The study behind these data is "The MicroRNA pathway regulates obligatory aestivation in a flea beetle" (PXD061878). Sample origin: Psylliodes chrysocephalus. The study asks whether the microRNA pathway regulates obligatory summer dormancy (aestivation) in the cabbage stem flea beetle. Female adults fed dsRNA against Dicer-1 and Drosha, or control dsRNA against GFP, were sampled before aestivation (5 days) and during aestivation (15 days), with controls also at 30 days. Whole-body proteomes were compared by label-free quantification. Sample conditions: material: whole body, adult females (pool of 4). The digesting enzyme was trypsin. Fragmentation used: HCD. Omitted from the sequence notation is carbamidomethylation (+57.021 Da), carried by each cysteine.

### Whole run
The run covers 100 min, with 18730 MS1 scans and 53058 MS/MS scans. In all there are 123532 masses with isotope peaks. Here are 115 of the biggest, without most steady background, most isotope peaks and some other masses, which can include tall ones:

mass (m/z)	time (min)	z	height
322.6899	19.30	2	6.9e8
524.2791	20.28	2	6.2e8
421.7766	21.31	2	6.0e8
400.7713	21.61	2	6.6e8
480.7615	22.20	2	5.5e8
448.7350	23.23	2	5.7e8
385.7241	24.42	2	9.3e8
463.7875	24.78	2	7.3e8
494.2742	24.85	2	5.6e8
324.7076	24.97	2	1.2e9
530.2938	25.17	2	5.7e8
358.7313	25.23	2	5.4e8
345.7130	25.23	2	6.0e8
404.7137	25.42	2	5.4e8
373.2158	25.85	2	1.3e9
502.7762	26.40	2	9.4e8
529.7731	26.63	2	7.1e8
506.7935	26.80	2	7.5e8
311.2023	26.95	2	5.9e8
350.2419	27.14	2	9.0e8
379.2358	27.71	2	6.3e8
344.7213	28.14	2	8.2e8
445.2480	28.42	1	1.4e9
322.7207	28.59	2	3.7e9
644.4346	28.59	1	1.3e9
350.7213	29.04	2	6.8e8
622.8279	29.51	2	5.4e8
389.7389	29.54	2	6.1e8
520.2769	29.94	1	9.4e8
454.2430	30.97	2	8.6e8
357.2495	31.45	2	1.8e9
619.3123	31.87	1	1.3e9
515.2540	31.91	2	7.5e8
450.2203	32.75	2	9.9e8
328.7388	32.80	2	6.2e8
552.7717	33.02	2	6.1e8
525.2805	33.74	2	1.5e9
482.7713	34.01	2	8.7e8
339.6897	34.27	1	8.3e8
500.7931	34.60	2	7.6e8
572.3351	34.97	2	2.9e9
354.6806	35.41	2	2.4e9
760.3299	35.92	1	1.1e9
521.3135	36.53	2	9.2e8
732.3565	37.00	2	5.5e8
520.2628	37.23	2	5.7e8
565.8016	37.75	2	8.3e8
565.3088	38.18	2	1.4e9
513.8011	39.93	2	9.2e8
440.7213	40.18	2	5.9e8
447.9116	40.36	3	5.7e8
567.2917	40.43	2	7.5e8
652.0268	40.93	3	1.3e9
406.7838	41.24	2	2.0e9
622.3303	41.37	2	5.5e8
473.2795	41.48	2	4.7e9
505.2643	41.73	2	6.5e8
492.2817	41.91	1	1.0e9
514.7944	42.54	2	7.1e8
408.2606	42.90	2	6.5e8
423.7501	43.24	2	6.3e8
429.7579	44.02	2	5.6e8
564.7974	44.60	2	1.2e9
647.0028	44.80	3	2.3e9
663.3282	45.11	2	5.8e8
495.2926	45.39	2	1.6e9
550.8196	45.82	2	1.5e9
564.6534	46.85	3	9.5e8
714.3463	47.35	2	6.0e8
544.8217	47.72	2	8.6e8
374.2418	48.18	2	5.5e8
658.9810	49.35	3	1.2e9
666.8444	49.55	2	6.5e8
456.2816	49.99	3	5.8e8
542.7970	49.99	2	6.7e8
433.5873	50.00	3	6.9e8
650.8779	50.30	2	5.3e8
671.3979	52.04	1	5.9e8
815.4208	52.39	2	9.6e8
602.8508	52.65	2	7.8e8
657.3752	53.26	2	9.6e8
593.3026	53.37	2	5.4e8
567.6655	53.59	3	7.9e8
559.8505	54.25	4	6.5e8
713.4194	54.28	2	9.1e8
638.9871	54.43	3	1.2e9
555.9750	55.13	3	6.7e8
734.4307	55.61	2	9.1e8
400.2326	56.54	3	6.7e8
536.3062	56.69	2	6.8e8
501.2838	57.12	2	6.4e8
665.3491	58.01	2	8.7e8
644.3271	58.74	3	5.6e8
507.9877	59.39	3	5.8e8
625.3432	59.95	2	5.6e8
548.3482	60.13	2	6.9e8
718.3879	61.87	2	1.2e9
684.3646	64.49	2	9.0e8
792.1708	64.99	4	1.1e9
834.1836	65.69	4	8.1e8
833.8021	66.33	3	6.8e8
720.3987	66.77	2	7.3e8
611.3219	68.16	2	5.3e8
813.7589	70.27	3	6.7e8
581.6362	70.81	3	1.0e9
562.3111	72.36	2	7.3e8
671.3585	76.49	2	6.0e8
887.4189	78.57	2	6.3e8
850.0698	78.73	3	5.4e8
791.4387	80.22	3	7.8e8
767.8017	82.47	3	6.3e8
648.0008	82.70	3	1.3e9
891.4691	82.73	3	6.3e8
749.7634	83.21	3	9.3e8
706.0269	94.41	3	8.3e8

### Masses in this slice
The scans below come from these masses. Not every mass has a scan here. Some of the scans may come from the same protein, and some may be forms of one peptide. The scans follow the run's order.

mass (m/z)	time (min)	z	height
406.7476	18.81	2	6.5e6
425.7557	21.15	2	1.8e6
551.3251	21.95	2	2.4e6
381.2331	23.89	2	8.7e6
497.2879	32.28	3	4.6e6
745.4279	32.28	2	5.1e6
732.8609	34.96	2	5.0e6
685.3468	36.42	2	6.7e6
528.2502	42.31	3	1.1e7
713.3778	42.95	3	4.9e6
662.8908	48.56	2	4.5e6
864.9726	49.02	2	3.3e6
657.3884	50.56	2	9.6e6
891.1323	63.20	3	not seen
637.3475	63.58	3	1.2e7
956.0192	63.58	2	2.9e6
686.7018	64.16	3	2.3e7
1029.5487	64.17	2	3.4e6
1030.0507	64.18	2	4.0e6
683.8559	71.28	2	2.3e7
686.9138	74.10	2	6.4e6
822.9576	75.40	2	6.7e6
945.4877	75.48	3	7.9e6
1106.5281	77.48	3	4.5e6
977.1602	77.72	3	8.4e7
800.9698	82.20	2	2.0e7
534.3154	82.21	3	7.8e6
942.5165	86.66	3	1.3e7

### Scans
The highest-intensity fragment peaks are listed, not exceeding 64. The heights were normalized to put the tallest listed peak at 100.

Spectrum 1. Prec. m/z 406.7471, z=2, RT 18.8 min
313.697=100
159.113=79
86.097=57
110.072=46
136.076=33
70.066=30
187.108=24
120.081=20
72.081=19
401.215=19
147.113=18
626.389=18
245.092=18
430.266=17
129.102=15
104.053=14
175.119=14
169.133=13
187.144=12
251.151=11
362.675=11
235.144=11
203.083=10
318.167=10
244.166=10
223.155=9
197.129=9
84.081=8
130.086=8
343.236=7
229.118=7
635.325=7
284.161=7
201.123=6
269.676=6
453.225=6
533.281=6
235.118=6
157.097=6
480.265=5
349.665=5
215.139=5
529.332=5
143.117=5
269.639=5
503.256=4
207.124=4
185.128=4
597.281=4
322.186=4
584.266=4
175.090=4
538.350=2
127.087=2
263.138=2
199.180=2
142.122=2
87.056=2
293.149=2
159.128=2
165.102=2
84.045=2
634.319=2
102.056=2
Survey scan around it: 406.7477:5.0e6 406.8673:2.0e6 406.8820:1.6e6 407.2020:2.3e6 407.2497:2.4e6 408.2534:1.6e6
Explained peaks: y(1) +K at 147.113, y(3) +PV at 343.236, y(4) +S at 430.266, y(5) +V at 529.332, y(6) +P at 626.389, y(6)^2+ at 313.697, b(2) +SV at 187.108, b(3) +P at 284.161, y(1)-18 at 129.102, y(1)-17 at 130.086, y(4)-17^2+ at 207.124, a(2) at 159.113, VP-28 internal at 169.133, VP internal at 197.129, immonium P at 70.066, immonium V at 72.081, immonium K-17 at 84.081
Match: SVPVSPVK
Reliability: 0.80
Other candidates: none found
Probably mixed in: HLAMMPHPER/3 at m/z 406.87, with y(1) at 175.119, b(2) at 251.151, b(3) at 322.186, y(3) at 401.215, b(4) at 453.225, b(5) at 584.266, y(5) at 635.325

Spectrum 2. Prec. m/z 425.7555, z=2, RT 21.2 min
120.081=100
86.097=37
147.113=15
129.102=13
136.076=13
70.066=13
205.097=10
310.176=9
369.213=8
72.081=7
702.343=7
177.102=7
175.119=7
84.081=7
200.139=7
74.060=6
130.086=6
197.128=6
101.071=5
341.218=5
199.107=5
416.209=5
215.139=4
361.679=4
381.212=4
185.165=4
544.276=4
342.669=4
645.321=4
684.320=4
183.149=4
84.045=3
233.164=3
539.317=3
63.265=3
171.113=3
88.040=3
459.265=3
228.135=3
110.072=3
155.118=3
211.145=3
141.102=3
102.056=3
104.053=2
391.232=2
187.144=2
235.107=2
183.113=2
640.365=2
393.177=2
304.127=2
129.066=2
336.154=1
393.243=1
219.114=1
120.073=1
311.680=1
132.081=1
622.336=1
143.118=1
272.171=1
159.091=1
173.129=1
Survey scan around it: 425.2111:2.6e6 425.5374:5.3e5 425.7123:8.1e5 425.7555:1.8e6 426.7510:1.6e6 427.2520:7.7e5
Explained peaks: y(1) +K at 147.113, y(3) +PP at 341.218, y(5) +PT at 539.317, y(6) +T at 640.365, y(7)^2+ +P at 369.213, b(2) +LP at 211.145, y(1)-18 at 129.102, y(1)-17 at 130.086, y(6)-18^2+ at 311.680, b(4)-18 at 391.232, a(2) at 183.149, immonium P at 70.066, immonium T at 74.060, immonium K-17 at 84.081, immonium L/I at 86.097
Match: LPTPTPPK
Reliability: 0.95
Other candidates: none found
Probably mixed in: FGTYAYK/2 at m/z 425.21, with b(2) at 205.097, y(2) at 310.176, y(3) at 381.212, y(4) at 544.276, y(5) at 645.321, y(6) at 702.343

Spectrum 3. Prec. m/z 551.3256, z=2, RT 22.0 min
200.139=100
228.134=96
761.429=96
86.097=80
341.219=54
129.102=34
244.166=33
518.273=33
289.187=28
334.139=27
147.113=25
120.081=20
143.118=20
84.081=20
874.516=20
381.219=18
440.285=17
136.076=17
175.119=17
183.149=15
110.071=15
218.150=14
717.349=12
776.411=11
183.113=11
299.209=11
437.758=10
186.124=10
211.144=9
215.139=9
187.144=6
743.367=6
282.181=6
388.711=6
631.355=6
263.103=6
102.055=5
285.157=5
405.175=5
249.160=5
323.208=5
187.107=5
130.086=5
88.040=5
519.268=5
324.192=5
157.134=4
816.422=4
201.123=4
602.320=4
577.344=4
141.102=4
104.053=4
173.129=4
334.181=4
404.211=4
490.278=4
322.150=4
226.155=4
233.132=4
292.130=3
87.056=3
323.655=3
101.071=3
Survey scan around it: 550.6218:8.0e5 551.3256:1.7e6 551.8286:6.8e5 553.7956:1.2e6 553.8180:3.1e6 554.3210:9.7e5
Explained peaks: y(1) +K at 147.113, y(2) +P at 244.166, y(4) +PV at 440.285, y(5) +H at 577.344, y(7) +PS at 761.429, y(7)^2+ at 381.219, y(8) +L at 874.516, y(8)^2+ at 437.758, b(2) +NL at 228.134, b(3) +L at 341.219, y(1)-18 at 129.102, y(1)-17 at 130.086, y(2)-18 at 226.155, b(3)-18 at 323.208, b(3)-17 at 324.192, a(1) at 87.056, a(2) at 200.139, LP-28 internal at 183.149, LP internal at 211.144, PSH internal at 322.150, PSHPV internal at 518.273, immonium K-17 at 84.081, immonium L/I at 86.097, immonium H at 110.071
Match: NLLPSHPVPK
Reliability: 0.99
Other candidates: none found

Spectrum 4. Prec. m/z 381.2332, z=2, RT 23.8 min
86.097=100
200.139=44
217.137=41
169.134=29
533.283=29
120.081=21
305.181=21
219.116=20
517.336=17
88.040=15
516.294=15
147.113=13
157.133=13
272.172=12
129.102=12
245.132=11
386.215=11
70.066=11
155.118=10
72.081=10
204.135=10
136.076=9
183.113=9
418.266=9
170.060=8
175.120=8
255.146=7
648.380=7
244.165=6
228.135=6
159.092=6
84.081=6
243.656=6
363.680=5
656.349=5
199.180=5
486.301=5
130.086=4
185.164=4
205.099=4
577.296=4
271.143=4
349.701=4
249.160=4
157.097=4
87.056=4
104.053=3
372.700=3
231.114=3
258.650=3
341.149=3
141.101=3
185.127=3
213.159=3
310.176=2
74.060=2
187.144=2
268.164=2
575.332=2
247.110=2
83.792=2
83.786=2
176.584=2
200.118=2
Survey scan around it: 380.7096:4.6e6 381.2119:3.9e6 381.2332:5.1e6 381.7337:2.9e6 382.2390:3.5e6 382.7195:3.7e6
Explained peaks: y(1) +K at 147.113, y(2) +G at 204.135, y(3) +T at 305.181, y(4) +I at 418.266, y(5) +V at 517.336, y(6) +M at 648.380, b(2) +IM at 245.132, y(1)-18 at 129.102, y(1)-17 at 130.086, a(2) at 217.137, immonium V at 72.081, immonium T at 74.060, immonium K-17 at 84.081, immonium L/I at 86.097, immonium M at 104.053
Match: IMVITGK
Reliability: 0.99
Other candidates: none found

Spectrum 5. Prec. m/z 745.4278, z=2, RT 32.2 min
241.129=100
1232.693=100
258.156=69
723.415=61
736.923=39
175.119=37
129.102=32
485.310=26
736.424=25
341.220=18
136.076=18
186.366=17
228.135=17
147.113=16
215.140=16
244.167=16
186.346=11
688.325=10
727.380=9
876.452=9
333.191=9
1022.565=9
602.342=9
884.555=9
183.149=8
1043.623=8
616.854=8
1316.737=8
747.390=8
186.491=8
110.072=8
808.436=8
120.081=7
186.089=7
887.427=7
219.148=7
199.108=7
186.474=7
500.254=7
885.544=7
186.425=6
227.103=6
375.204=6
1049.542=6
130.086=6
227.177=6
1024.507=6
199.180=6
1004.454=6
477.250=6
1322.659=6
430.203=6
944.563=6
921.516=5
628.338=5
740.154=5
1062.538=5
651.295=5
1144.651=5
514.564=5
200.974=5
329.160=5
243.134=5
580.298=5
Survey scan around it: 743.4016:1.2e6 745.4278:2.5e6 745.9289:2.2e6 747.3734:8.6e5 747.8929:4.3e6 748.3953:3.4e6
Explained peaks: y(1) +R at 175.119, y(7) at 808.436, y(8) +L at 921.516, y(9) +T at 1022.565, y(11) +PI at 1232.693, y(11)^2+ at 616.854, b(2) +TR at 258.156, b(8) at 944.563, b(9) +V at 1043.623, y(3)-17 at 329.160, y(4)-17 at 430.203, y(6)-17 at 628.338, b(2)-17 at 241.129, prec-18^2+ at 736.424, prec-17^2+ at 736.923, IT internal at 215.140, immonium Y at 136.076
Match: TRPITLYVVTGNR
Reliability: 0.98
Other candidates: none found

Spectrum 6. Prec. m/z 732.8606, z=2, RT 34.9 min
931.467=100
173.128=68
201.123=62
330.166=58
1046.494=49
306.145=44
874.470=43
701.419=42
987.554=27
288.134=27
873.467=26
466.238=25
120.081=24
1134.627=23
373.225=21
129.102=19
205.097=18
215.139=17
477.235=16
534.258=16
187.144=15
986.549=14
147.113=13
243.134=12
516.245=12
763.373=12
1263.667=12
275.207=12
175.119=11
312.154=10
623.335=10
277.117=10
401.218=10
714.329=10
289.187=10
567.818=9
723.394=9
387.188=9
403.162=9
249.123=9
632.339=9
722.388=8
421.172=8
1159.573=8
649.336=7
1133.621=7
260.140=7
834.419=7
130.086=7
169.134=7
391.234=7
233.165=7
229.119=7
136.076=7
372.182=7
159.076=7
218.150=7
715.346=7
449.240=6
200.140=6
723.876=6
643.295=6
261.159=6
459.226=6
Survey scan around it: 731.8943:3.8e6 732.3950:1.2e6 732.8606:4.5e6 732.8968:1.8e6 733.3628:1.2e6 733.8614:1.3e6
Explained peaks: y(1) +K at 147.113, y(2) +A at 218.150, y(3) +A at 289.187, y(6) +SCI at 649.336, y(7) +N at 763.373, y(8) +A at 834.419, y(9) +P at 931.467, y(9)^2+ at 466.238, y(10) +D at 1046.494, y(11) +I at 1159.573, b(2) +FG at 205.097, b(3) +T at 306.145, b(5) +ID at 534.258, y(1)-18 at 129.102, y(1)-17 at 130.086, y(2)-18 at 200.140, y(2)-17 at 201.123, b(3)-18 at 288.134, b(4)-18 at 401.218, b(5)-18 at 516.245, GT internal at 159.076, TI-28 internal at 187.144, TI internal at 215.139, ID internal at 229.119, GTID internal at 387.188, immonium F at 120.081
Match: FGTIDPANSCIAAK
Reliability: 0.99
Other candidates: none found
Probably mixed in: SLEFLGDPETVKK/2 at m/z 731.89, with y(2) at 275.207, b(3) at 330.166, b(4) at 477.235, y(6) at 701.419, y(8) at 873.467, y(9) at 986.549, y(10) at 1133.621

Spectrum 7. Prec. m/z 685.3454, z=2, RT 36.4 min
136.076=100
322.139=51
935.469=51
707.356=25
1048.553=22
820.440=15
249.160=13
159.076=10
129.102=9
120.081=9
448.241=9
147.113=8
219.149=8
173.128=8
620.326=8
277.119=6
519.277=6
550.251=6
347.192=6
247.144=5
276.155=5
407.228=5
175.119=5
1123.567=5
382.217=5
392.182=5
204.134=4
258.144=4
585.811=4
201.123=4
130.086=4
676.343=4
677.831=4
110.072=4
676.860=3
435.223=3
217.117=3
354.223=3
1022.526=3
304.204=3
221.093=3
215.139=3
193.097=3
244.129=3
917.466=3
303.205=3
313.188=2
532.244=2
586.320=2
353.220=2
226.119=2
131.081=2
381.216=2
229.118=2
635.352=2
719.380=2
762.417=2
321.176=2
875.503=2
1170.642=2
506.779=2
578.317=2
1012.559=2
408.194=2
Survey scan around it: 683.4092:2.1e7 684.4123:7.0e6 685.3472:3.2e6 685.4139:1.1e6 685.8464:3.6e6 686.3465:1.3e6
Explained peaks: y(1) +K at 147.113, y(2) +E at 276.155, y(3) +A at 347.192, y(4) +T at 448.241, y(5) +A at 519.277, y(6) +T at 620.326, y(7) +S at 707.356, y(8) +L at 820.440, y(9) +D at 935.469, y(10) +I at 1048.553, b(2) +TG at 159.076, b(3) +Y at 322.139, b(4) +I at 435.223, b(5) +D at 550.251, y(1)-18 at 129.102, y(1)-17 at 130.086, y(2)-18 at 258.144, y(9)-18 at 917.466, b(5)-18 at 532.244, a(2) at 131.081, a(4) at 407.228, prec-18^2+ at 676.343, LS-28 internal at 173.128, GY-28 internal at 193.097, LS internal at 201.123, GY internal at 221.093, ATA-18 internal at 226.119, ID internal at 229.118, ATA internal at 244.129, YID internal at 392.182, immonium Y at 136.076
Match: TGYIDLSTATAEK
Reliability: 0.99
Other candidates: none found

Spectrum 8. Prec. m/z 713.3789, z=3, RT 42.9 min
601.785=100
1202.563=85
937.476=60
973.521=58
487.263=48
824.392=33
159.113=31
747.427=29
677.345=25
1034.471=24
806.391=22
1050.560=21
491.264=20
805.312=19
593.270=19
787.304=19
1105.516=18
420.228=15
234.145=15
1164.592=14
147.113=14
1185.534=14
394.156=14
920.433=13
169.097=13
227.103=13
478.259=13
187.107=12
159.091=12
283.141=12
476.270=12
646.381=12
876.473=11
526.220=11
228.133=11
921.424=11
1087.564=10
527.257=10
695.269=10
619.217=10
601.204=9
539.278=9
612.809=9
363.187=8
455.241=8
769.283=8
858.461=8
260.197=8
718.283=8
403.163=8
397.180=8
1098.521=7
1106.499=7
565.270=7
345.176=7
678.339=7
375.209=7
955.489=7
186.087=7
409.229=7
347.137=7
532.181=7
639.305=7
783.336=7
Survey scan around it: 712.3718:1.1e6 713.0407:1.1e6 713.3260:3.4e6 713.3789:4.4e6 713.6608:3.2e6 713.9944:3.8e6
Explained peaks: y(1) +K at 147.113, y(2) +S at 234.145, y(3) +E at 363.187, y(4) +I at 476.270, y(6) +GL at 646.381, y(7) +T at 747.427, y(8) +E at 876.473, y(9) +P at 973.521, y(9)^2+ at 487.263, y(10) +N at 1087.564, b(2) +GQ at 186.087, b(5) +IEH at 565.270, b(5)^2+ at 283.141, b(8) +STA at 824.392, b(9) +L at 937.476, b(10) +L at 1050.560, b(11) +N at 1164.592, y(3)-18 at 345.176, y(8)-18 at 858.461, y(9)-18^2+ at 478.259, b(8)-18 at 806.391
Match: GQIEHSTALLNPETGLIESK via the M+1 peak
Reliability: 0.99
Other candidates: none found

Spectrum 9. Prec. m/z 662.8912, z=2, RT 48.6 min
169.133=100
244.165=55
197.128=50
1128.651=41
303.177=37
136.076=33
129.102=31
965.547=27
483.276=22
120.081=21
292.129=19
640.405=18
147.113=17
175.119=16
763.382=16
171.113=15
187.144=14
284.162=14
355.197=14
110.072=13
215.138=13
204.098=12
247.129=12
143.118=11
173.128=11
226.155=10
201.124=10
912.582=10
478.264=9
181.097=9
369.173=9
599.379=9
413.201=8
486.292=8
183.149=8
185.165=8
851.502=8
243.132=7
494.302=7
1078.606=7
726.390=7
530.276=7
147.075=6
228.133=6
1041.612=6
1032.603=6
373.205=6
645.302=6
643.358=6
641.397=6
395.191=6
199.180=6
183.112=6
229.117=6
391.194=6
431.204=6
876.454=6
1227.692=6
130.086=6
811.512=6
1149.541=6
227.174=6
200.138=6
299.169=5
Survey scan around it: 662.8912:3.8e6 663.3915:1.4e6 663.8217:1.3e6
Explained peaks: y(1) +K at 147.113, y(2) +P at 244.165, y(3) +E at 373.205, y(4) +I at 486.292, y(5) +I at 599.379, y(8) +TLV at 912.582, y(9) +E at 1041.612, y(10) +S at 1128.651, b(2) +PV at 197.128, b(3) +S at 284.162, b(4) +E at 413.201, b(7) +TLV at 726.390, y(1)-18 at 129.102, y(1)-17 at 130.086, y(2)-18 at 226.155, y(3)-18 at 355.197, b(4)-18 at 395.191, a(2) at 169.133
Match: PVSETLVIIEPK
Reliability: 0.99
Other candidates: none found

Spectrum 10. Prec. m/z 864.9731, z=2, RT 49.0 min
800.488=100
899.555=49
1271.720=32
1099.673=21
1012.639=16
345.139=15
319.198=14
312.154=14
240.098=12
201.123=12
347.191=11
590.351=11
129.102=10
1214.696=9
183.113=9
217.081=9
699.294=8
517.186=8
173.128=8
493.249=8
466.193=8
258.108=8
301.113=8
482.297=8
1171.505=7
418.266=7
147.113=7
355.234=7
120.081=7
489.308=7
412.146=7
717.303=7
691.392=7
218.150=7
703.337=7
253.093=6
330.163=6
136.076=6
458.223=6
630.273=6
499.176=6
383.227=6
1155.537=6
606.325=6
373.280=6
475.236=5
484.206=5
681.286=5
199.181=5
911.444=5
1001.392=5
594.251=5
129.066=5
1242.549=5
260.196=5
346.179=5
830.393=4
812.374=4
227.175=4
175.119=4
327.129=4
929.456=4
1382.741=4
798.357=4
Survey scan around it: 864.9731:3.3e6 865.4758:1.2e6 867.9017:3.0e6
Explained peaks: y(1) +K at 147.113, y(2) +A at 218.150, y(3) +T at 319.198, y(4) +V at 418.266, y(6) +TA at 590.351, y(8) +PI at 800.488, y(9) +V at 899.555, y(10) +I at 1012.639, y(11) +S at 1099.673, y(12) +D at 1214.696, y(13) +G at 1271.720, b(2) +IS at 201.123, b(3) +E at 330.163, b(4) +Q at 458.223, b(6) +GD at 630.273, b(7) +S at 717.303, b(8) +I at 830.393, b(9) +V at 929.456, y(1)-18 at 129.102, y(14)-17 at 1382.741, y(14)-18^2+ at 691.392, b(2)-18 at 183.113, b(3)-18 at 312.154, b(7)-18 at 699.294, b(8)-18 at 812.374, b(9)-18 at 911.444, a(2) at 173.128, SE internal at 217.081, EQ-18 internal at 240.098, EQ internal at 258.108, QGD internal at 301.113, SEQ-18 internal at 327.129, SEQ internal at 345.139, PITA internal at 383.227, PITAV internal at 482.297
Match: ISEQGDSIVPITAVTAK
Reliability: 0.99
Other candidates: none found

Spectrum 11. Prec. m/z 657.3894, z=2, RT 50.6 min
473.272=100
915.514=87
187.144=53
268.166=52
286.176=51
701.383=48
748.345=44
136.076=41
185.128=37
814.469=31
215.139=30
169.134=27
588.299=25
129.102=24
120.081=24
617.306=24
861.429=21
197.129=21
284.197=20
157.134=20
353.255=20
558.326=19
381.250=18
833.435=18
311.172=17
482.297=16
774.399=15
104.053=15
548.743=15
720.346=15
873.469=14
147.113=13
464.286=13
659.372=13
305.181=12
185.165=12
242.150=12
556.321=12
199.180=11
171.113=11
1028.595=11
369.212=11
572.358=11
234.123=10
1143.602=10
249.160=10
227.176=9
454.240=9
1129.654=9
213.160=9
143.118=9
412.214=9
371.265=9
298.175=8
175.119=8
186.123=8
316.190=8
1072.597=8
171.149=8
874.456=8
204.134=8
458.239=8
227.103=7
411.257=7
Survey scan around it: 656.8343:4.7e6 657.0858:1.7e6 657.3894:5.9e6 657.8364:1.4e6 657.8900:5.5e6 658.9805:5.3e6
Explained peaks: y(1) +K at 147.113, y(2) +G at 204.134, y(3) +T at 305.181, y(5) +PA at 473.272, y(6) +D at 588.299, y(7) +I at 701.383, y(8) +I at 814.469, y(9) +T at 915.514, y(10) +I at 1028.595, y(11) +T at 1129.654, b(2) +LA at 185.128, b(3) +T at 286.176, y(1)-18 at 129.102, y(2)-18 at 186.123, y(11)-18^2+ at 556.321, b(3)-18 at 268.166, b(4)-18 at 381.250, b(5)-18 at 482.297, a(2) at 157.134, TI-28 internal at 187.144, TI-18 internal at 197.129, II-28 internal at 199.180, TI internal at 215.139, II internal at 227.176
Match: LATITIIDPATGK
Reliability: 0.99
Other candidates: none found

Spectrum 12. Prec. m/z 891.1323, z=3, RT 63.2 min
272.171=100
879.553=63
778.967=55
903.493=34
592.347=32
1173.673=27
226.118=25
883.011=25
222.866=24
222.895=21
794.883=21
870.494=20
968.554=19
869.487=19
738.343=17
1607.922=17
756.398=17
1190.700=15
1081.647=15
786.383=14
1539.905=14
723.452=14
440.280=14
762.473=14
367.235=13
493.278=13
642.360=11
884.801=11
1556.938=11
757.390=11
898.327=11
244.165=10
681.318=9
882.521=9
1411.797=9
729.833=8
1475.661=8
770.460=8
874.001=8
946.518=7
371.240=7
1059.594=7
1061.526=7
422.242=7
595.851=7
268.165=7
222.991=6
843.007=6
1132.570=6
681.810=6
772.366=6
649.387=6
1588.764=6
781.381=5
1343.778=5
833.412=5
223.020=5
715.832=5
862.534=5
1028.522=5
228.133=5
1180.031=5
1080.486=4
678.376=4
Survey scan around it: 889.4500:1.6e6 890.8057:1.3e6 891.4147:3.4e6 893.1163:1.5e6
Explained peaks: y(2) +PR at 272.171, y(6) at 642.360, y(7) +N at 756.398, y(8) +L at 869.487, y(9) +V at 968.554, y(10) +I at 1081.647, b(7) at 833.412, b(8) +L at 946.518, b(9) +D at 1061.526, b(10) +A at 1132.570, b(12)^2+ +ND at 681.318, b(13) +N at 1475.661, b(13)^2+ at 738.343, b(14) +I at 1588.764, b(14)^2+ at 794.883, b(13)-17^2+ at 729.833, b(14)-17^2+ at 786.383, prec-17^3+ at 884.801, y(8) M+1 at 870.494
Match: IEEHPVQLDANDNIIVLNGVVDPR via the M+2 peak
Reliability: 0.99
Other candidates: none found

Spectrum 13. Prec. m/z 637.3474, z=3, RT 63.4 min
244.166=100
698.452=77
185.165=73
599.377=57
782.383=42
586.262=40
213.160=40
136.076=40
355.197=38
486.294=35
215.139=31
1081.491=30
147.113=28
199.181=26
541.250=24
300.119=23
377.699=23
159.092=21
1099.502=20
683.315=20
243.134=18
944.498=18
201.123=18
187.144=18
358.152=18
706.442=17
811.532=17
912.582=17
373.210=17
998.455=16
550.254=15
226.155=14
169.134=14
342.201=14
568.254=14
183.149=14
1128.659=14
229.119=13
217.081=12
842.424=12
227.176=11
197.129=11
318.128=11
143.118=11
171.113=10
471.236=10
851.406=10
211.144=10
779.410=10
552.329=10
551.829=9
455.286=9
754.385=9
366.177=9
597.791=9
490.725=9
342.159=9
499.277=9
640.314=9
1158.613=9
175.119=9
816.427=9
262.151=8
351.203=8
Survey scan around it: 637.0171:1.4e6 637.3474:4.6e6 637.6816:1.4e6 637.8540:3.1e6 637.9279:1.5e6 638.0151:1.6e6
Against scan 9, this peptide measures about 585.25 Da heavier. Recurring here: that scan's y(1), y(2), y(3), y(4), y(5), y(8) and y(10). Shifted by that mass: scan 9's b(2) to 782.383 (b(7) here), b(4) to 998.455 (b(9) here).
Explained peaks: y(1) +K at 147.113, y(2) +P at 244.166, y(3) +E at 373.210, y(4) +I at 486.294, y(5) +I at 599.377, y(6) +V at 698.452, y(7) +L at 811.532, y(8) +T at 912.582, y(10) +SE at 1128.659, b(3) +YGH at 358.152, b(4) +L at 471.236, b(5) +D at 586.262, b(6) +P at 683.315, b(6)^2+ at 342.159, b(7) +V at 782.383, b(9) +SE at 998.455, b(10) +T at 1099.502, b(10)^2+ at 550.254, y(2)-18 at 226.155, y(3)-18 at 355.197, b(5)-18 at 568.254, b(8)-18 at 851.406, b(9)-18^2+ at 490.725, b(10)-18 at 1081.491, b(10)-18^2+ at 541.250, b(11)-18^2+ at 597.791, a(7) at 754.385, PV-28 internal at 169.134, LV-28 internal at 185.165, TL-28 internal at 187.144, PV internal at 197.129, II-28 internal at 199.181, LD-28 internal at 201.123, LV internal at 213.160, TL internal at 215.139, SE internal at 217.081, II internal at 227.176, LD internal at 229.119, IE internal at 243.134, SET-18 internal at 300.119, SET internal at 318.128, HLD internal at 366.177, VIIE internal at 455.286, immonium Y at 136.076
Match: YGHLDPVSETLVIIEPK
Reliability: 0.99
Other candidates: none found

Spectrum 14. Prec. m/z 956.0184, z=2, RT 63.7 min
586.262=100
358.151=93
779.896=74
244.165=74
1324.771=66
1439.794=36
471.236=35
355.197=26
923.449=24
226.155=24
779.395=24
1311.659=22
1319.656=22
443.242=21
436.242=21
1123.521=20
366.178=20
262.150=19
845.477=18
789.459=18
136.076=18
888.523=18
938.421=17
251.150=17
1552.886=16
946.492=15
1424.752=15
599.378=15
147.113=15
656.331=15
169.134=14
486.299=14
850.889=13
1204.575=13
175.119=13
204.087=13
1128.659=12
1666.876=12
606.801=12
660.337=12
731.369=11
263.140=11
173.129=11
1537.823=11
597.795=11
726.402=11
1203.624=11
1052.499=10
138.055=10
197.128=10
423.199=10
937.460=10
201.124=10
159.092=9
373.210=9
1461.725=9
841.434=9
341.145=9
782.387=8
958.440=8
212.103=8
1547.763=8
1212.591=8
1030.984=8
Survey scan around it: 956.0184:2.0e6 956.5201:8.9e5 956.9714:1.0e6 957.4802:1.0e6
Explained peaks: y(1) +K at 147.113, y(2) +P at 244.165, y(3) +E at 373.210, y(4) +I at 486.299, y(5) +I at 599.378, y(10) at 1128.659, y(12) +PV at 1324.771, y(13) +D at 1439.794, y(14) +L at 1552.886, y(15)^2+ +H at 845.477, b(3) +YGH at 358.151, b(4) +L at 471.236, b(5) +D at 586.262, b(7) +PV at 782.387, b(11) at 1212.591, b(11)^2+ at 606.801, b(12) +V at 1311.659, b(12)^2+ at 656.331, b(13) +I at 1424.752, b(14) +I at 1537.823, b(15) +E at 1666.876, y(2)-18 at 226.155, y(3)-18 at 355.197, b(11)-18^2+ at 597.795, a(4) at 443.242, PV-28 internal at 169.134, PV internal at 197.128, HL internal at 251.150, HLD internal at 366.178, GHLD internal at 423.199, immonium Y at 136.076
Match: YGHLDPVSETLVIIEPK via the M+1 peak
Reliability: 0.99
Other candidates: none found

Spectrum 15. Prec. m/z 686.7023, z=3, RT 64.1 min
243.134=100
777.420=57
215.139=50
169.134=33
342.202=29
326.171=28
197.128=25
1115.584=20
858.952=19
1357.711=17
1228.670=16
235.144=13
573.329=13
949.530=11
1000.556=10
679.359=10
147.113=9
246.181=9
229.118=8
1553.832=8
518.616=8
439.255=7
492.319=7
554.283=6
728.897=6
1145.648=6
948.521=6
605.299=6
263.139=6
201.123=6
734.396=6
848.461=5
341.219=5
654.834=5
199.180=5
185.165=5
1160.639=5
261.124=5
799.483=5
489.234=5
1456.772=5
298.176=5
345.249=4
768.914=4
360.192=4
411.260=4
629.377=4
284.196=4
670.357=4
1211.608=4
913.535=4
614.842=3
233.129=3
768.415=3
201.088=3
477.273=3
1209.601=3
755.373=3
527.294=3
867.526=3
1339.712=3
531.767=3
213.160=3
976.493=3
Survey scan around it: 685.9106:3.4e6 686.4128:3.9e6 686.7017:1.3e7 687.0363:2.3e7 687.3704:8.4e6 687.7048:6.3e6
Explained peaks: y(1) +K at 147.113, y(2) +V at 246.181, y(3) +V at 345.249, y(4) +F at 492.319, y(5) +H at 629.377, y(7) +LG at 799.483, y(9) +SN at 1000.556, y(10) +D at 1115.584, y(11) +I at 1228.670, y(11)^2+ at 614.842, y(12) +E at 1357.711, y(12)^2+ at 679.359, y(13) +V at 1456.772, y(13)^2+ at 728.897, y(14) +P at 1553.832, y(14)^2+ at 777.420, y(15)^2+ +Y at 858.952, b(2) +IE at 243.134, b(3) +V at 342.202, y(12)-18 at 1339.712, y(12)-18^2+ at 670.357, y(14)-18^2+ at 768.415, a(2) at 215.139, PV-28 internal at 169.134, PV internal at 197.128, EV-28 internal at 201.123, EV internal at 229.118, YP-28 internal at 233.129, VY-28 internal at 235.144, YP internal at 261.124, VY internal at 263.139, PVE internal at 326.171, VYP internal at 360.192, PVEI internal at 439.255, EVYP internal at 489.234, PVEID internal at 554.283, y(14)-18^2+ M+1 at 768.914
Match: IEVYPVEIDSNLGHFVVK
Reliability: 0.99
Other candidates: none found

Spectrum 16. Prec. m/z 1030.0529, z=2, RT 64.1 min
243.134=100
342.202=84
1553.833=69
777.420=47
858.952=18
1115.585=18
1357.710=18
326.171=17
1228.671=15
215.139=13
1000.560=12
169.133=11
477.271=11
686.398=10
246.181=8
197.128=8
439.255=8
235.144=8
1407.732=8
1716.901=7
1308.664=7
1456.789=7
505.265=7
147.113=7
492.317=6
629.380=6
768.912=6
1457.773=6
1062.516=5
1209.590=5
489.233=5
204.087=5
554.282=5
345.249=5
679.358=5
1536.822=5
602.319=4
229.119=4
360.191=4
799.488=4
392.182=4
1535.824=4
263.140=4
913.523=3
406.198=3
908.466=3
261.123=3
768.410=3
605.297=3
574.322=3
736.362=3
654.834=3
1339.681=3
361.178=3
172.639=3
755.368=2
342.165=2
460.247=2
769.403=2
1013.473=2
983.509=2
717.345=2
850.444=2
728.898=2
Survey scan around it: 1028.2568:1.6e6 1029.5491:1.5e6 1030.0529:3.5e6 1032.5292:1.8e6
Explained peaks: y(1) +K at 147.113, y(2) +V at 246.181, y(3) +V at 345.249, y(4) +F at 492.317, y(5) +H at 629.380, y(6) +G at 686.398, y(7) +L at 799.488, y(8) +N at 913.523, y(9) +S at 1000.560, y(10) +D at 1115.585, y(11) +I at 1228.671, y(12) +E at 1357.710, y(12)^2+ at 679.358, y(13) +V at 1456.789, y(13)^2+ at 728.898, y(14) +P at 1553.833, y(14)^2+ at 777.420, y(15) +Y at 1716.901, y(15)^2+ at 858.952, b(2) +IE at 243.134, b(3) +V at 342.202, b(4) +Y at 505.265, b(5) +P at 602.319, y(14)-18 at 1535.824, y(14)-18^2+ at 768.410, y(14)-17^2+ at 768.912, y(15)-17^2+ at 850.444, a(2) at 215.139, a(4) at 477.271, a(5) at 574.322, PV-28 internal at 169.133, PV internal at 197.128, EV internal at 229.119, VY-28 internal at 235.144, YP internal at 261.123, VY internal at 263.140, PVE internal at 326.171, VYP internal at 360.191, EVY internal at 392.182, PVEI internal at 439.255, EVYP internal at 489.233, PVEID internal at 554.282, y(14)-18 M+1 at 1536.822
Match: IEVYPVEIDSNLGHFVVK via the M+1 peak
Reliability: 0.99
Other candidates: none found

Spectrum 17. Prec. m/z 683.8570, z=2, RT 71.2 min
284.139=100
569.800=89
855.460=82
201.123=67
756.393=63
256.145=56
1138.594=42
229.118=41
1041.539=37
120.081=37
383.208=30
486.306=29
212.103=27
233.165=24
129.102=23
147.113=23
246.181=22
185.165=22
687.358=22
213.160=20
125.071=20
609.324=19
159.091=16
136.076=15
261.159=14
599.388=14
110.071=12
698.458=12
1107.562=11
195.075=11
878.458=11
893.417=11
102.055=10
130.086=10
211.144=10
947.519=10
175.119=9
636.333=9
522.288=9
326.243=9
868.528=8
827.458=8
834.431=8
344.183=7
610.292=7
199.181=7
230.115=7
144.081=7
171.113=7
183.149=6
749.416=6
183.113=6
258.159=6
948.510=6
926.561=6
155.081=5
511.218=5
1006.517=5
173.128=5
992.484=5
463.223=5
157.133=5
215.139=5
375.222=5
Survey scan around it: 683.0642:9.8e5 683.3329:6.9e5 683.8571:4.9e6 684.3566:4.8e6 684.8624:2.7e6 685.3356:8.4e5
Explained peaks: y(1) +K at 147.113, y(2) +V at 246.181, y(3) +E at 375.222, y(4) +F at 522.288, y(5) +S at 609.324, y(6) +F at 756.393, y(7) +V at 855.460, y(8) +W at 1041.539, y(9) +P at 1138.594, y(9)^2+ at 569.800, b(2) +VE at 229.118, b(8) at 992.484, y(1)-18 at 129.102, y(1)-17 at 130.086, a(2) at 201.123, PW-28 internal at 256.145, PW internal at 284.139, PWV internal at 383.208, FSFE internal at 511.218, immonium E at 102.055, immonium F at 120.081, immonium W at 159.091
Match: VEPWVFSFEVK
Reliability: 0.99
Other candidates: none found
Probably mixed in: FLTQEIFDNLK/2 at m/z 684.36, with b(2) at 261.159, y(5) at 636.333, y(6) at 749.416, y(7) at 878.458, y(8) at 1006.517, y(9) at 1107.562

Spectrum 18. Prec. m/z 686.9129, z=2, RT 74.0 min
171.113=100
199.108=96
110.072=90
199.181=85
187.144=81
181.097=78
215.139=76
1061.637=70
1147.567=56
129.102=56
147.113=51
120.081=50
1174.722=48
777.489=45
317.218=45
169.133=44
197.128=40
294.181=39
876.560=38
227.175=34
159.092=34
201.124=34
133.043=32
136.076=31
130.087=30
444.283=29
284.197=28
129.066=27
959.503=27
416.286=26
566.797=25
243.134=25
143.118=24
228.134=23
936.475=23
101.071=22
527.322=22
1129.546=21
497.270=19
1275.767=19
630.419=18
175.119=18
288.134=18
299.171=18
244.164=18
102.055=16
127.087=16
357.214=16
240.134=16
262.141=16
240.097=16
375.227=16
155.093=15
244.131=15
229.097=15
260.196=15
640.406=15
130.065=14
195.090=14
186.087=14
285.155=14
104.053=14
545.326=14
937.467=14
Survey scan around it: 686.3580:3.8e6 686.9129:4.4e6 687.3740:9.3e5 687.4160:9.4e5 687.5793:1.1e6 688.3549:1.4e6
Explained peaks: y(1) +K at 147.113, y(2) +L at 260.196, y(3) +G at 317.218, y(4) +V at 416.286, y(6) +TI at 630.419, y(7) +F at 777.489, y(8) +V at 876.560, y(10) +GQ at 1061.637, y(11) +L at 1174.722, y(12) +T at 1275.767, b(2) +PT at 199.108, b(5) +LGQ at 497.270, y(1)-18 at 129.102, y(1)-17 at 130.087, b(2)-18 at 181.097, b(3)-18 at 294.181, a(2) at 171.113, a(3) at 284.197, GQV internal at 285.155, LGQ internal at 299.171, immonium Q at 101.071, immonium F at 120.081
Match: PTLGQVFTIVGLK
Reliability: 0.99
Other candidates: none found

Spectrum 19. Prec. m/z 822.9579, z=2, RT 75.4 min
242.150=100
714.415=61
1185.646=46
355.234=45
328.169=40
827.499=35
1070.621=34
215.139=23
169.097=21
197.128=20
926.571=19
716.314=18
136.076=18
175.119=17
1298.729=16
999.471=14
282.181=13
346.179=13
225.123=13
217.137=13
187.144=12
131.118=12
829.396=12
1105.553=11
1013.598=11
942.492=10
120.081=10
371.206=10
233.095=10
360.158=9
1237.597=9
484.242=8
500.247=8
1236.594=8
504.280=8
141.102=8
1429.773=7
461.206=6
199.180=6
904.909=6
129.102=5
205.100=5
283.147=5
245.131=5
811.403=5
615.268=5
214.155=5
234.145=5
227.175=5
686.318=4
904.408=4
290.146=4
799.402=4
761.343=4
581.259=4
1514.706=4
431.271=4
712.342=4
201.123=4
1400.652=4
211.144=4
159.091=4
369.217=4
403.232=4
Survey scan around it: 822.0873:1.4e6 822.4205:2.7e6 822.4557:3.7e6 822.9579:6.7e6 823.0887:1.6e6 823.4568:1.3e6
Explained peaks: y(1) +R at 175.119, y(2) +D at 290.146, y(3) +I at 403.232, y(4) +T at 504.280, y(6) +PI at 714.415, y(7) +L at 827.499, y(8) +V at 926.571, y(9) +S at 1013.598, y(10) +G at 1070.621, y(11) +D at 1185.646, y(12) +L at 1298.729, y(13) +M at 1429.773, b(2) +IT at 215.139, b(3) +M at 346.179, b(2)-18 at 197.128, b(3)-18 at 328.169, b(8)-18 at 799.402, a(2) at 187.144, TM-28 internal at 205.100, LP internal at 211.144, ML-28 internal at 217.137, TM internal at 233.095, ML internal at 245.131, MLD internal at 360.158, TMLD internal at 461.206
Match: ITMLDGSVLPITIDR via the M+1 peak
Reliability: 0.99
Other candidates: none found

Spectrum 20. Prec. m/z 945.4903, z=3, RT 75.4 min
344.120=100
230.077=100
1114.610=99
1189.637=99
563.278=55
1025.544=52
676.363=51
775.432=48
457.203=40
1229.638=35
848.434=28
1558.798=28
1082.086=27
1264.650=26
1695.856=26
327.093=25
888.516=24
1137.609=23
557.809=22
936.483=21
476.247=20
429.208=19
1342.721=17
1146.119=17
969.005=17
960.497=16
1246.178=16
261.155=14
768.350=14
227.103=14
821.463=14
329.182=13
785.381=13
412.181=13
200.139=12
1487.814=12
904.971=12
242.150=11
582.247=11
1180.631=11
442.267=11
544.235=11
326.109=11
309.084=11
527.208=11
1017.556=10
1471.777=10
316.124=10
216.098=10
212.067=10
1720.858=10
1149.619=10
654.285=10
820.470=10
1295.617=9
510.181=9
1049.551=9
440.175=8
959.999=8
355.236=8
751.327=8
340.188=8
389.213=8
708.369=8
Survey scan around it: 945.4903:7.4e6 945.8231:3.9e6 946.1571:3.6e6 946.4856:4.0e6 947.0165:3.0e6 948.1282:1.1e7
Explained peaks: y(3) +GGK at 261.155, y(4) +Q at 389.213, y(5) +S at 476.247, y(6) +S at 563.278, y(7) +I at 676.363, y(8) +V at 775.432, y(9) +I at 888.516, y(10) +E at 1017.556, y(11) +P at 1114.610, y(11)^2+ at 557.809, y(12) +D at 1229.638, y(13) +I at 1342.721, y(14) +E at 1471.777, y(15) +S at 1558.798, y(16) +H at 1695.856, y(16)^2+ at 848.434, y(17)^2+ +I at 904.971, y(18)^2+ +Q at 969.005, y(19)^2+ +L at 1025.544, y(20)^2+ +I at 1082.086, y(21)^2+ +Q at 1146.119, y(22)^2+ +S at 1189.637, y(23)^2+ +L at 1246.178, b(2) +DN at 230.077, b(3) +N at 344.120, b(4) +L at 457.203, b(5) +S at 544.235, b(7) +QI at 785.381, b(15) at 1720.858, y(18)-18^2+ at 959.999, y(18)-17^2+ at 960.497, y(21)-17^2+ at 1137.609, y(22)-18^2+ at 1180.631, b(2)-18 at 212.067, b(3)-18 at 326.109, b(3)-17 at 327.093, b(4)-17 at 440.175, b(5)-17 at 527.208, b(6)-18 at 654.285, b(7)-17 at 768.350, a(3) at 316.124, a(4) at 429.208, SQ internal at 216.098, PE internal at 227.103, QI internal at 242.150, LSQ internal at 329.182, PEI internal at 340.188, QIL internal at 355.236, LSQI internal at 442.267
Match: DNNLSQILQIHSEIDPEIVISSQGGK
Reliability: 0.99
Other candidates: none found

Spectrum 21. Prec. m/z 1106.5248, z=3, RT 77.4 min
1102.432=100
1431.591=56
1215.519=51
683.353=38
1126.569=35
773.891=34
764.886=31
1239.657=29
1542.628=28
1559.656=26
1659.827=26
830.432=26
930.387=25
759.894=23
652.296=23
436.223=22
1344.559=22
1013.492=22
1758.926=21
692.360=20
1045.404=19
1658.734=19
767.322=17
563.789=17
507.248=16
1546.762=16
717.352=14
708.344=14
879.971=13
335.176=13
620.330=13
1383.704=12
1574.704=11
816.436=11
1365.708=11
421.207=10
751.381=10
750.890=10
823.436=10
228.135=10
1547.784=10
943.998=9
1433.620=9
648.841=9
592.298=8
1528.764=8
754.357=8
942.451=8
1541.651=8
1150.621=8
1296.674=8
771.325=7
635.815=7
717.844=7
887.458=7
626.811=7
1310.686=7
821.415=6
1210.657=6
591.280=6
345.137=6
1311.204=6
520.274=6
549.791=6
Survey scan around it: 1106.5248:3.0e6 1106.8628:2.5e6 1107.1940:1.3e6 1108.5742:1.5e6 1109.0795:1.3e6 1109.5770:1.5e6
Explained peaks: y(3) +MGK at 335.176, y(4) +T at 436.223, y(6) +SE at 652.296, y(7) +D at 767.322, y(8) +Y at 930.387, y(9) +D at 1045.404, y(10) +G at 1102.432, y(11) +L at 1215.519, y(12) +E at 1344.559, y(13) +S at 1431.591, y(14) +Q at 1559.656, y(15) +V at 1658.734, b(8) at 942.451, b(9) +A at 1013.492, b(9)^2+ at 507.248, b(10) +L at 1126.569, b(10)^2+ at 563.789, b(11) +L at 1239.657, b(11)^2+ at 620.330, b(12) +G at 1296.674, b(12)^2+ at 648.841, b(13) +S at 1383.704, b(13)^2+ at 692.360, b(14) +Y at 1546.762, b(14)^2+ at 773.891, b(15)^2+ +L at 830.432, b(16) +V at 1758.926, b(16)^2+ at 879.971, b(17)^2+ +Q at 943.998, y(14)-18 at 1541.651, y(14)-17 at 1542.628, y(14)-18^2+ at 771.325, b(13)-18 at 1365.708, b(13)-18^2+ at 683.353, b(14)-18 at 1528.764, b(14)-18^2+ at 764.886, b(15)-18^2+ at 821.415, VQ internal at 228.135, QSE internal at 345.137, LGSY internal at 421.207
Match: LPCSFVTHALLGSYLVQSELGDYDSETMGK
Reliability: 0.99
Other candidates: none found

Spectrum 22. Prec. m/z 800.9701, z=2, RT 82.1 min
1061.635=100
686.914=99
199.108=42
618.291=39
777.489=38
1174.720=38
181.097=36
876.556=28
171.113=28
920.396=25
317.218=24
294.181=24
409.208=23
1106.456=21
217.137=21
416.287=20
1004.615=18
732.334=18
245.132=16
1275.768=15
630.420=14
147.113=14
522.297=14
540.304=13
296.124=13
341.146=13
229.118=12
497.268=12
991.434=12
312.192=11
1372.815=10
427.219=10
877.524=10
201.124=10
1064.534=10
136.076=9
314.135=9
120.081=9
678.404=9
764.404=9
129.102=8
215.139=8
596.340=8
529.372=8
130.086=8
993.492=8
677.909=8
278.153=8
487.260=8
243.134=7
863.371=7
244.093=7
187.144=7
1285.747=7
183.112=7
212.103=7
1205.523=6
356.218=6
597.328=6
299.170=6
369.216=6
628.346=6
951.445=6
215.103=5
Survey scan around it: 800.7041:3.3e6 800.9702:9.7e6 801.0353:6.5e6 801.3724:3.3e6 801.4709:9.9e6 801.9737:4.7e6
Against scan 18, the neutral mass is about 228.11 Da heavier. The peaks in common include scan 18's y(3), y(4), y(6), y(7), y(8), y(10), y(11) and y(12). Shifted by that mass: scan 18's b(2) to 427.219 (b(4) here).
Explained peaks: y(1) +K at 147.113, y(3) +GL at 317.218, y(4) +V at 416.287, y(5) +I at 529.372, y(6) +T at 630.420, y(7) +F at 777.489, y(8) +V at 876.556, y(9) +Q at 1004.615, y(10) +G at 1061.635, y(11) +L at 1174.720, y(12) +T at 1275.768, y(13) +P at 1372.815, y(13)^2+ at 686.914, b(2) +LD at 229.118, b(4) +PT at 427.219, b(5) +L at 540.304, b(6) +G at 597.328, y(1)-18 at 129.102, y(1)-17 at 130.086, y(13)-18^2+ at 677.909, y(13)-17^2+ at 678.404, b(4)-18 at 409.208, b(5)-18 at 522.297, a(2) at 201.124, LG internal at 171.113, PT-18 internal at 181.097, TL-28 internal at 187.144, PT internal at 199.108, TL internal at 215.139, PTL-18 internal at 294.181, DPT-18 internal at 296.124, LGQ internal at 299.170, PTL internal at 312.192, DPT internal at 314.135, PTLG internal at 369.216, PTLGQ internal at 497.268, PTLGQV internal at 596.340, immonium F at 120.081
Match: LDPTLGQVFTIVGLK
Reliability: 0.99
Other candidates: none found

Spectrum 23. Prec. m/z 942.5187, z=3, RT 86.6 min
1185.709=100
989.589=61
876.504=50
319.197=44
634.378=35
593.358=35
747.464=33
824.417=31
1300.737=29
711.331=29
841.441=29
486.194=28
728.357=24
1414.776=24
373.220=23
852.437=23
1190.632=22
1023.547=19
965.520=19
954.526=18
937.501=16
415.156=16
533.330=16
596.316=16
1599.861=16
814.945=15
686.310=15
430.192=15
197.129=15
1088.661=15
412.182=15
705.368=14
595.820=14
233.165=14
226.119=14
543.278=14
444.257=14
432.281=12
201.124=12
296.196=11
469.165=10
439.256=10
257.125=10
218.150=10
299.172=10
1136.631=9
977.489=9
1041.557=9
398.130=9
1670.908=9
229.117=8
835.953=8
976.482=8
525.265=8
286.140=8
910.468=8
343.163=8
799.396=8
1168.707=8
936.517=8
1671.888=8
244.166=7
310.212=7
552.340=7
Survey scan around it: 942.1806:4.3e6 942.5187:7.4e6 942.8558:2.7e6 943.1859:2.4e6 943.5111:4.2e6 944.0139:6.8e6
Explained peaks: y(2) +AK at 218.150, y(3) +T at 319.197, y(4) +I at 432.281, y(5) +T at 533.330, y(6) +T at 634.378, y(7) +I at 747.464, y(8) +E at 876.504, y(9) +L at 989.589, y(10) +V at 1088.661, y(11) +P at 1185.709, y(11)^2+ at 593.358, y(12) +D at 1300.737, y(13) +N at 1414.776, y(15) +GQ at 1599.861, y(16) +A at 1670.908, y(16)^2+ at 835.953, b(2) +ID at 229.117, b(3) +N at 343.163, b(4) +S at 430.192, b(5) +L at 543.278, b(7) +GQ at 728.357, b(8) +I at 841.441, b(9) +I at 954.526, b(10) +S at 1041.557, b(4)-18 at 412.182, b(5)-18 at 525.265, b(7)-17 at 711.331, b(8)-17 at 824.417, b(9)-17 at 937.501, b(10)-18 at 1023.547, b(11)-18 at 1136.631, a(2) at 201.124, PV internal at 197.129, AGQ internal at 257.125, LGQ internal at 299.172, PVL internal at 310.212, GQND internal at 415.156, PVLE internal at 439.256, PVLEI internal at 552.340
Match: IDNSLGQIISIAGQNDPVLEITTITAK via the M+1 peak
Reliability: 0.99
Other candidates: none found

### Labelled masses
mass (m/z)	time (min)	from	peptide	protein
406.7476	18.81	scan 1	SVPVSPVK (uncertain)	Moesin/ezrin/radixin homolog 1 (A0A9P0D1A4), if the peptide is right
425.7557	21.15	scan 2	LPTPTPPK	Moesin/ezrin/radixin homolog 1 (A0A9P0D1A4)
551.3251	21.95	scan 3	NLLPSHPVPK	Moesin/ezrin/radixin homolog 1 (A0A9P0D1A4)
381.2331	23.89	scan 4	IMVITGK	Moesin/ezrin/radixin homolog 1 (A0A9P0D1A4)
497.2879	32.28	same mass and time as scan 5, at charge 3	TRPITLYVVTGNR	Moesin/ezrin/radixin homolog 1 (A0A9P0D1A4)
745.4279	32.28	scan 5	TRPITLYVVTGNR	Moesin/ezrin/radixin homolog 1 (A0A9P0D1A4)
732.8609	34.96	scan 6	FGTIDPANSCIAAK	Moesin/ezrin/radixin homolog 1 (A0A9P0D1A4)
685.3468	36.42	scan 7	TGYIDLSTATAEK	Moesin/ezrin/radixin homolog 1 (A0A9P0D1A4)
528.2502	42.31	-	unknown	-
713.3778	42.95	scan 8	GQIEHSTALLNPETGLIESK via the M+1 peak	Moesin/ezrin/radixin homolog 1 (A0A9P0D1A4)
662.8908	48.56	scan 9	PVSETLVIIEPK	Moesin/ezrin/radixin homolog 1 (A0A9P0D1A4)
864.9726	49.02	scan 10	ISEQGDSIVPITAVTAK	Moesin/ezrin/radixin homolog 1 (A0A9P0D1A4)
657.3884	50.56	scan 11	LATITIIDPATGK	Moesin/ezrin/radixin homolog 1 (A0A9P0D1A4)
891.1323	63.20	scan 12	IEEHPVQLDANDNIIVLNGVVDPR via the M+2 peak	Moesin/ezrin/radixin homolog 1 (A0A9P0D1A4)
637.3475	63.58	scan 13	YGHLDPVSETLVIIEPK	Moesin/ezrin/radixin homolog 1 (A0A9P0D1A4)
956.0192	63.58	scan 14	YGHLDPVSETLVIIEPK via the M+1 peak	Moesin/ezrin/radixin homolog 1 (A0A9P0D1A4)
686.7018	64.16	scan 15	IEVYPVEIDSNLGHFVVK	Moesin/ezrin/radixin homolog 1 (A0A9P0D1A4)
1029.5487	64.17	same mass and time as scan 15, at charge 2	IEVYPVEIDSNLGHFVVK	Moesin/ezrin/radixin homolog 1 (A0A9P0D1A4)
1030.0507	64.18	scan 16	IEVYPVEIDSNLGHFVVK via the M+1 peak	Moesin/ezrin/radixin homolog 1 (A0A9P0D1A4)
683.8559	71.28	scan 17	VEPWVFSFEVK	Moesin/ezrin/radixin homolog 1 (A0A9P0D1A4)
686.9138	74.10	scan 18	PTLGQVFTIVGLK	Moesin/ezrin/radixin homolog 1 (A0A9P0D1A4)
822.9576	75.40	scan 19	ITMLDGSVLPITIDR via the M+1 peak	Moesin/ezrin/radixin homolog 1 (A0A9P0D1A4)
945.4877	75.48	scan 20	DNNLSQILQIHSEIDPEIVISSQGGK	Moesin/ezrin/radixin homolog 1 (A0A9P0D1A4)
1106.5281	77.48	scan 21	LPCSFVTHALLGSYLVQSELGDYDSETMGK	Moesin/ezrin/radixin homolog 1 (A0A9P0D1A4)
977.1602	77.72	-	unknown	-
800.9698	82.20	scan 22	LDPTLGQVFTIVGLK	Moesin/ezrin/radixin homolog 1 (A0A9P0D1A4)
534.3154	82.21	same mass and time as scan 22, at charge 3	LDPTLGQVFTIVGLK	Moesin/ezrin/radixin homolog 1 (A0A9P0D1A4)
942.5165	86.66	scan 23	IDNSLGQIISIAGQNDPVLEITTITAK via the M+1 peak	Moesin/ezrin/radixin homolog 1 (A0A9P0D1A4)

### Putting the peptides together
- Scans 2, 3, 4, 5, 6, 7, 8, 9, 10, 11, 12, 13, 14, 15, 16, 17, 18, 19, 20, 21, 22 and 23: 20 peptides of Moesin/ezrin/radixin homolog 1 (PSYICH_LOCUS12471, A0A9P0D1A4). These scans cover residues 34-48, 97-107, 138-167, 626-638, 642-654, 790-803, 810-827, 848-864, 917-940, 945-970, 1090-1097, 1150-1162, 1215-1224, 1474-1490, 1615-1621, 1702-1716, 1753-1772 and 1821-1847 of its 2639 residues. Scan 1 may belong here too.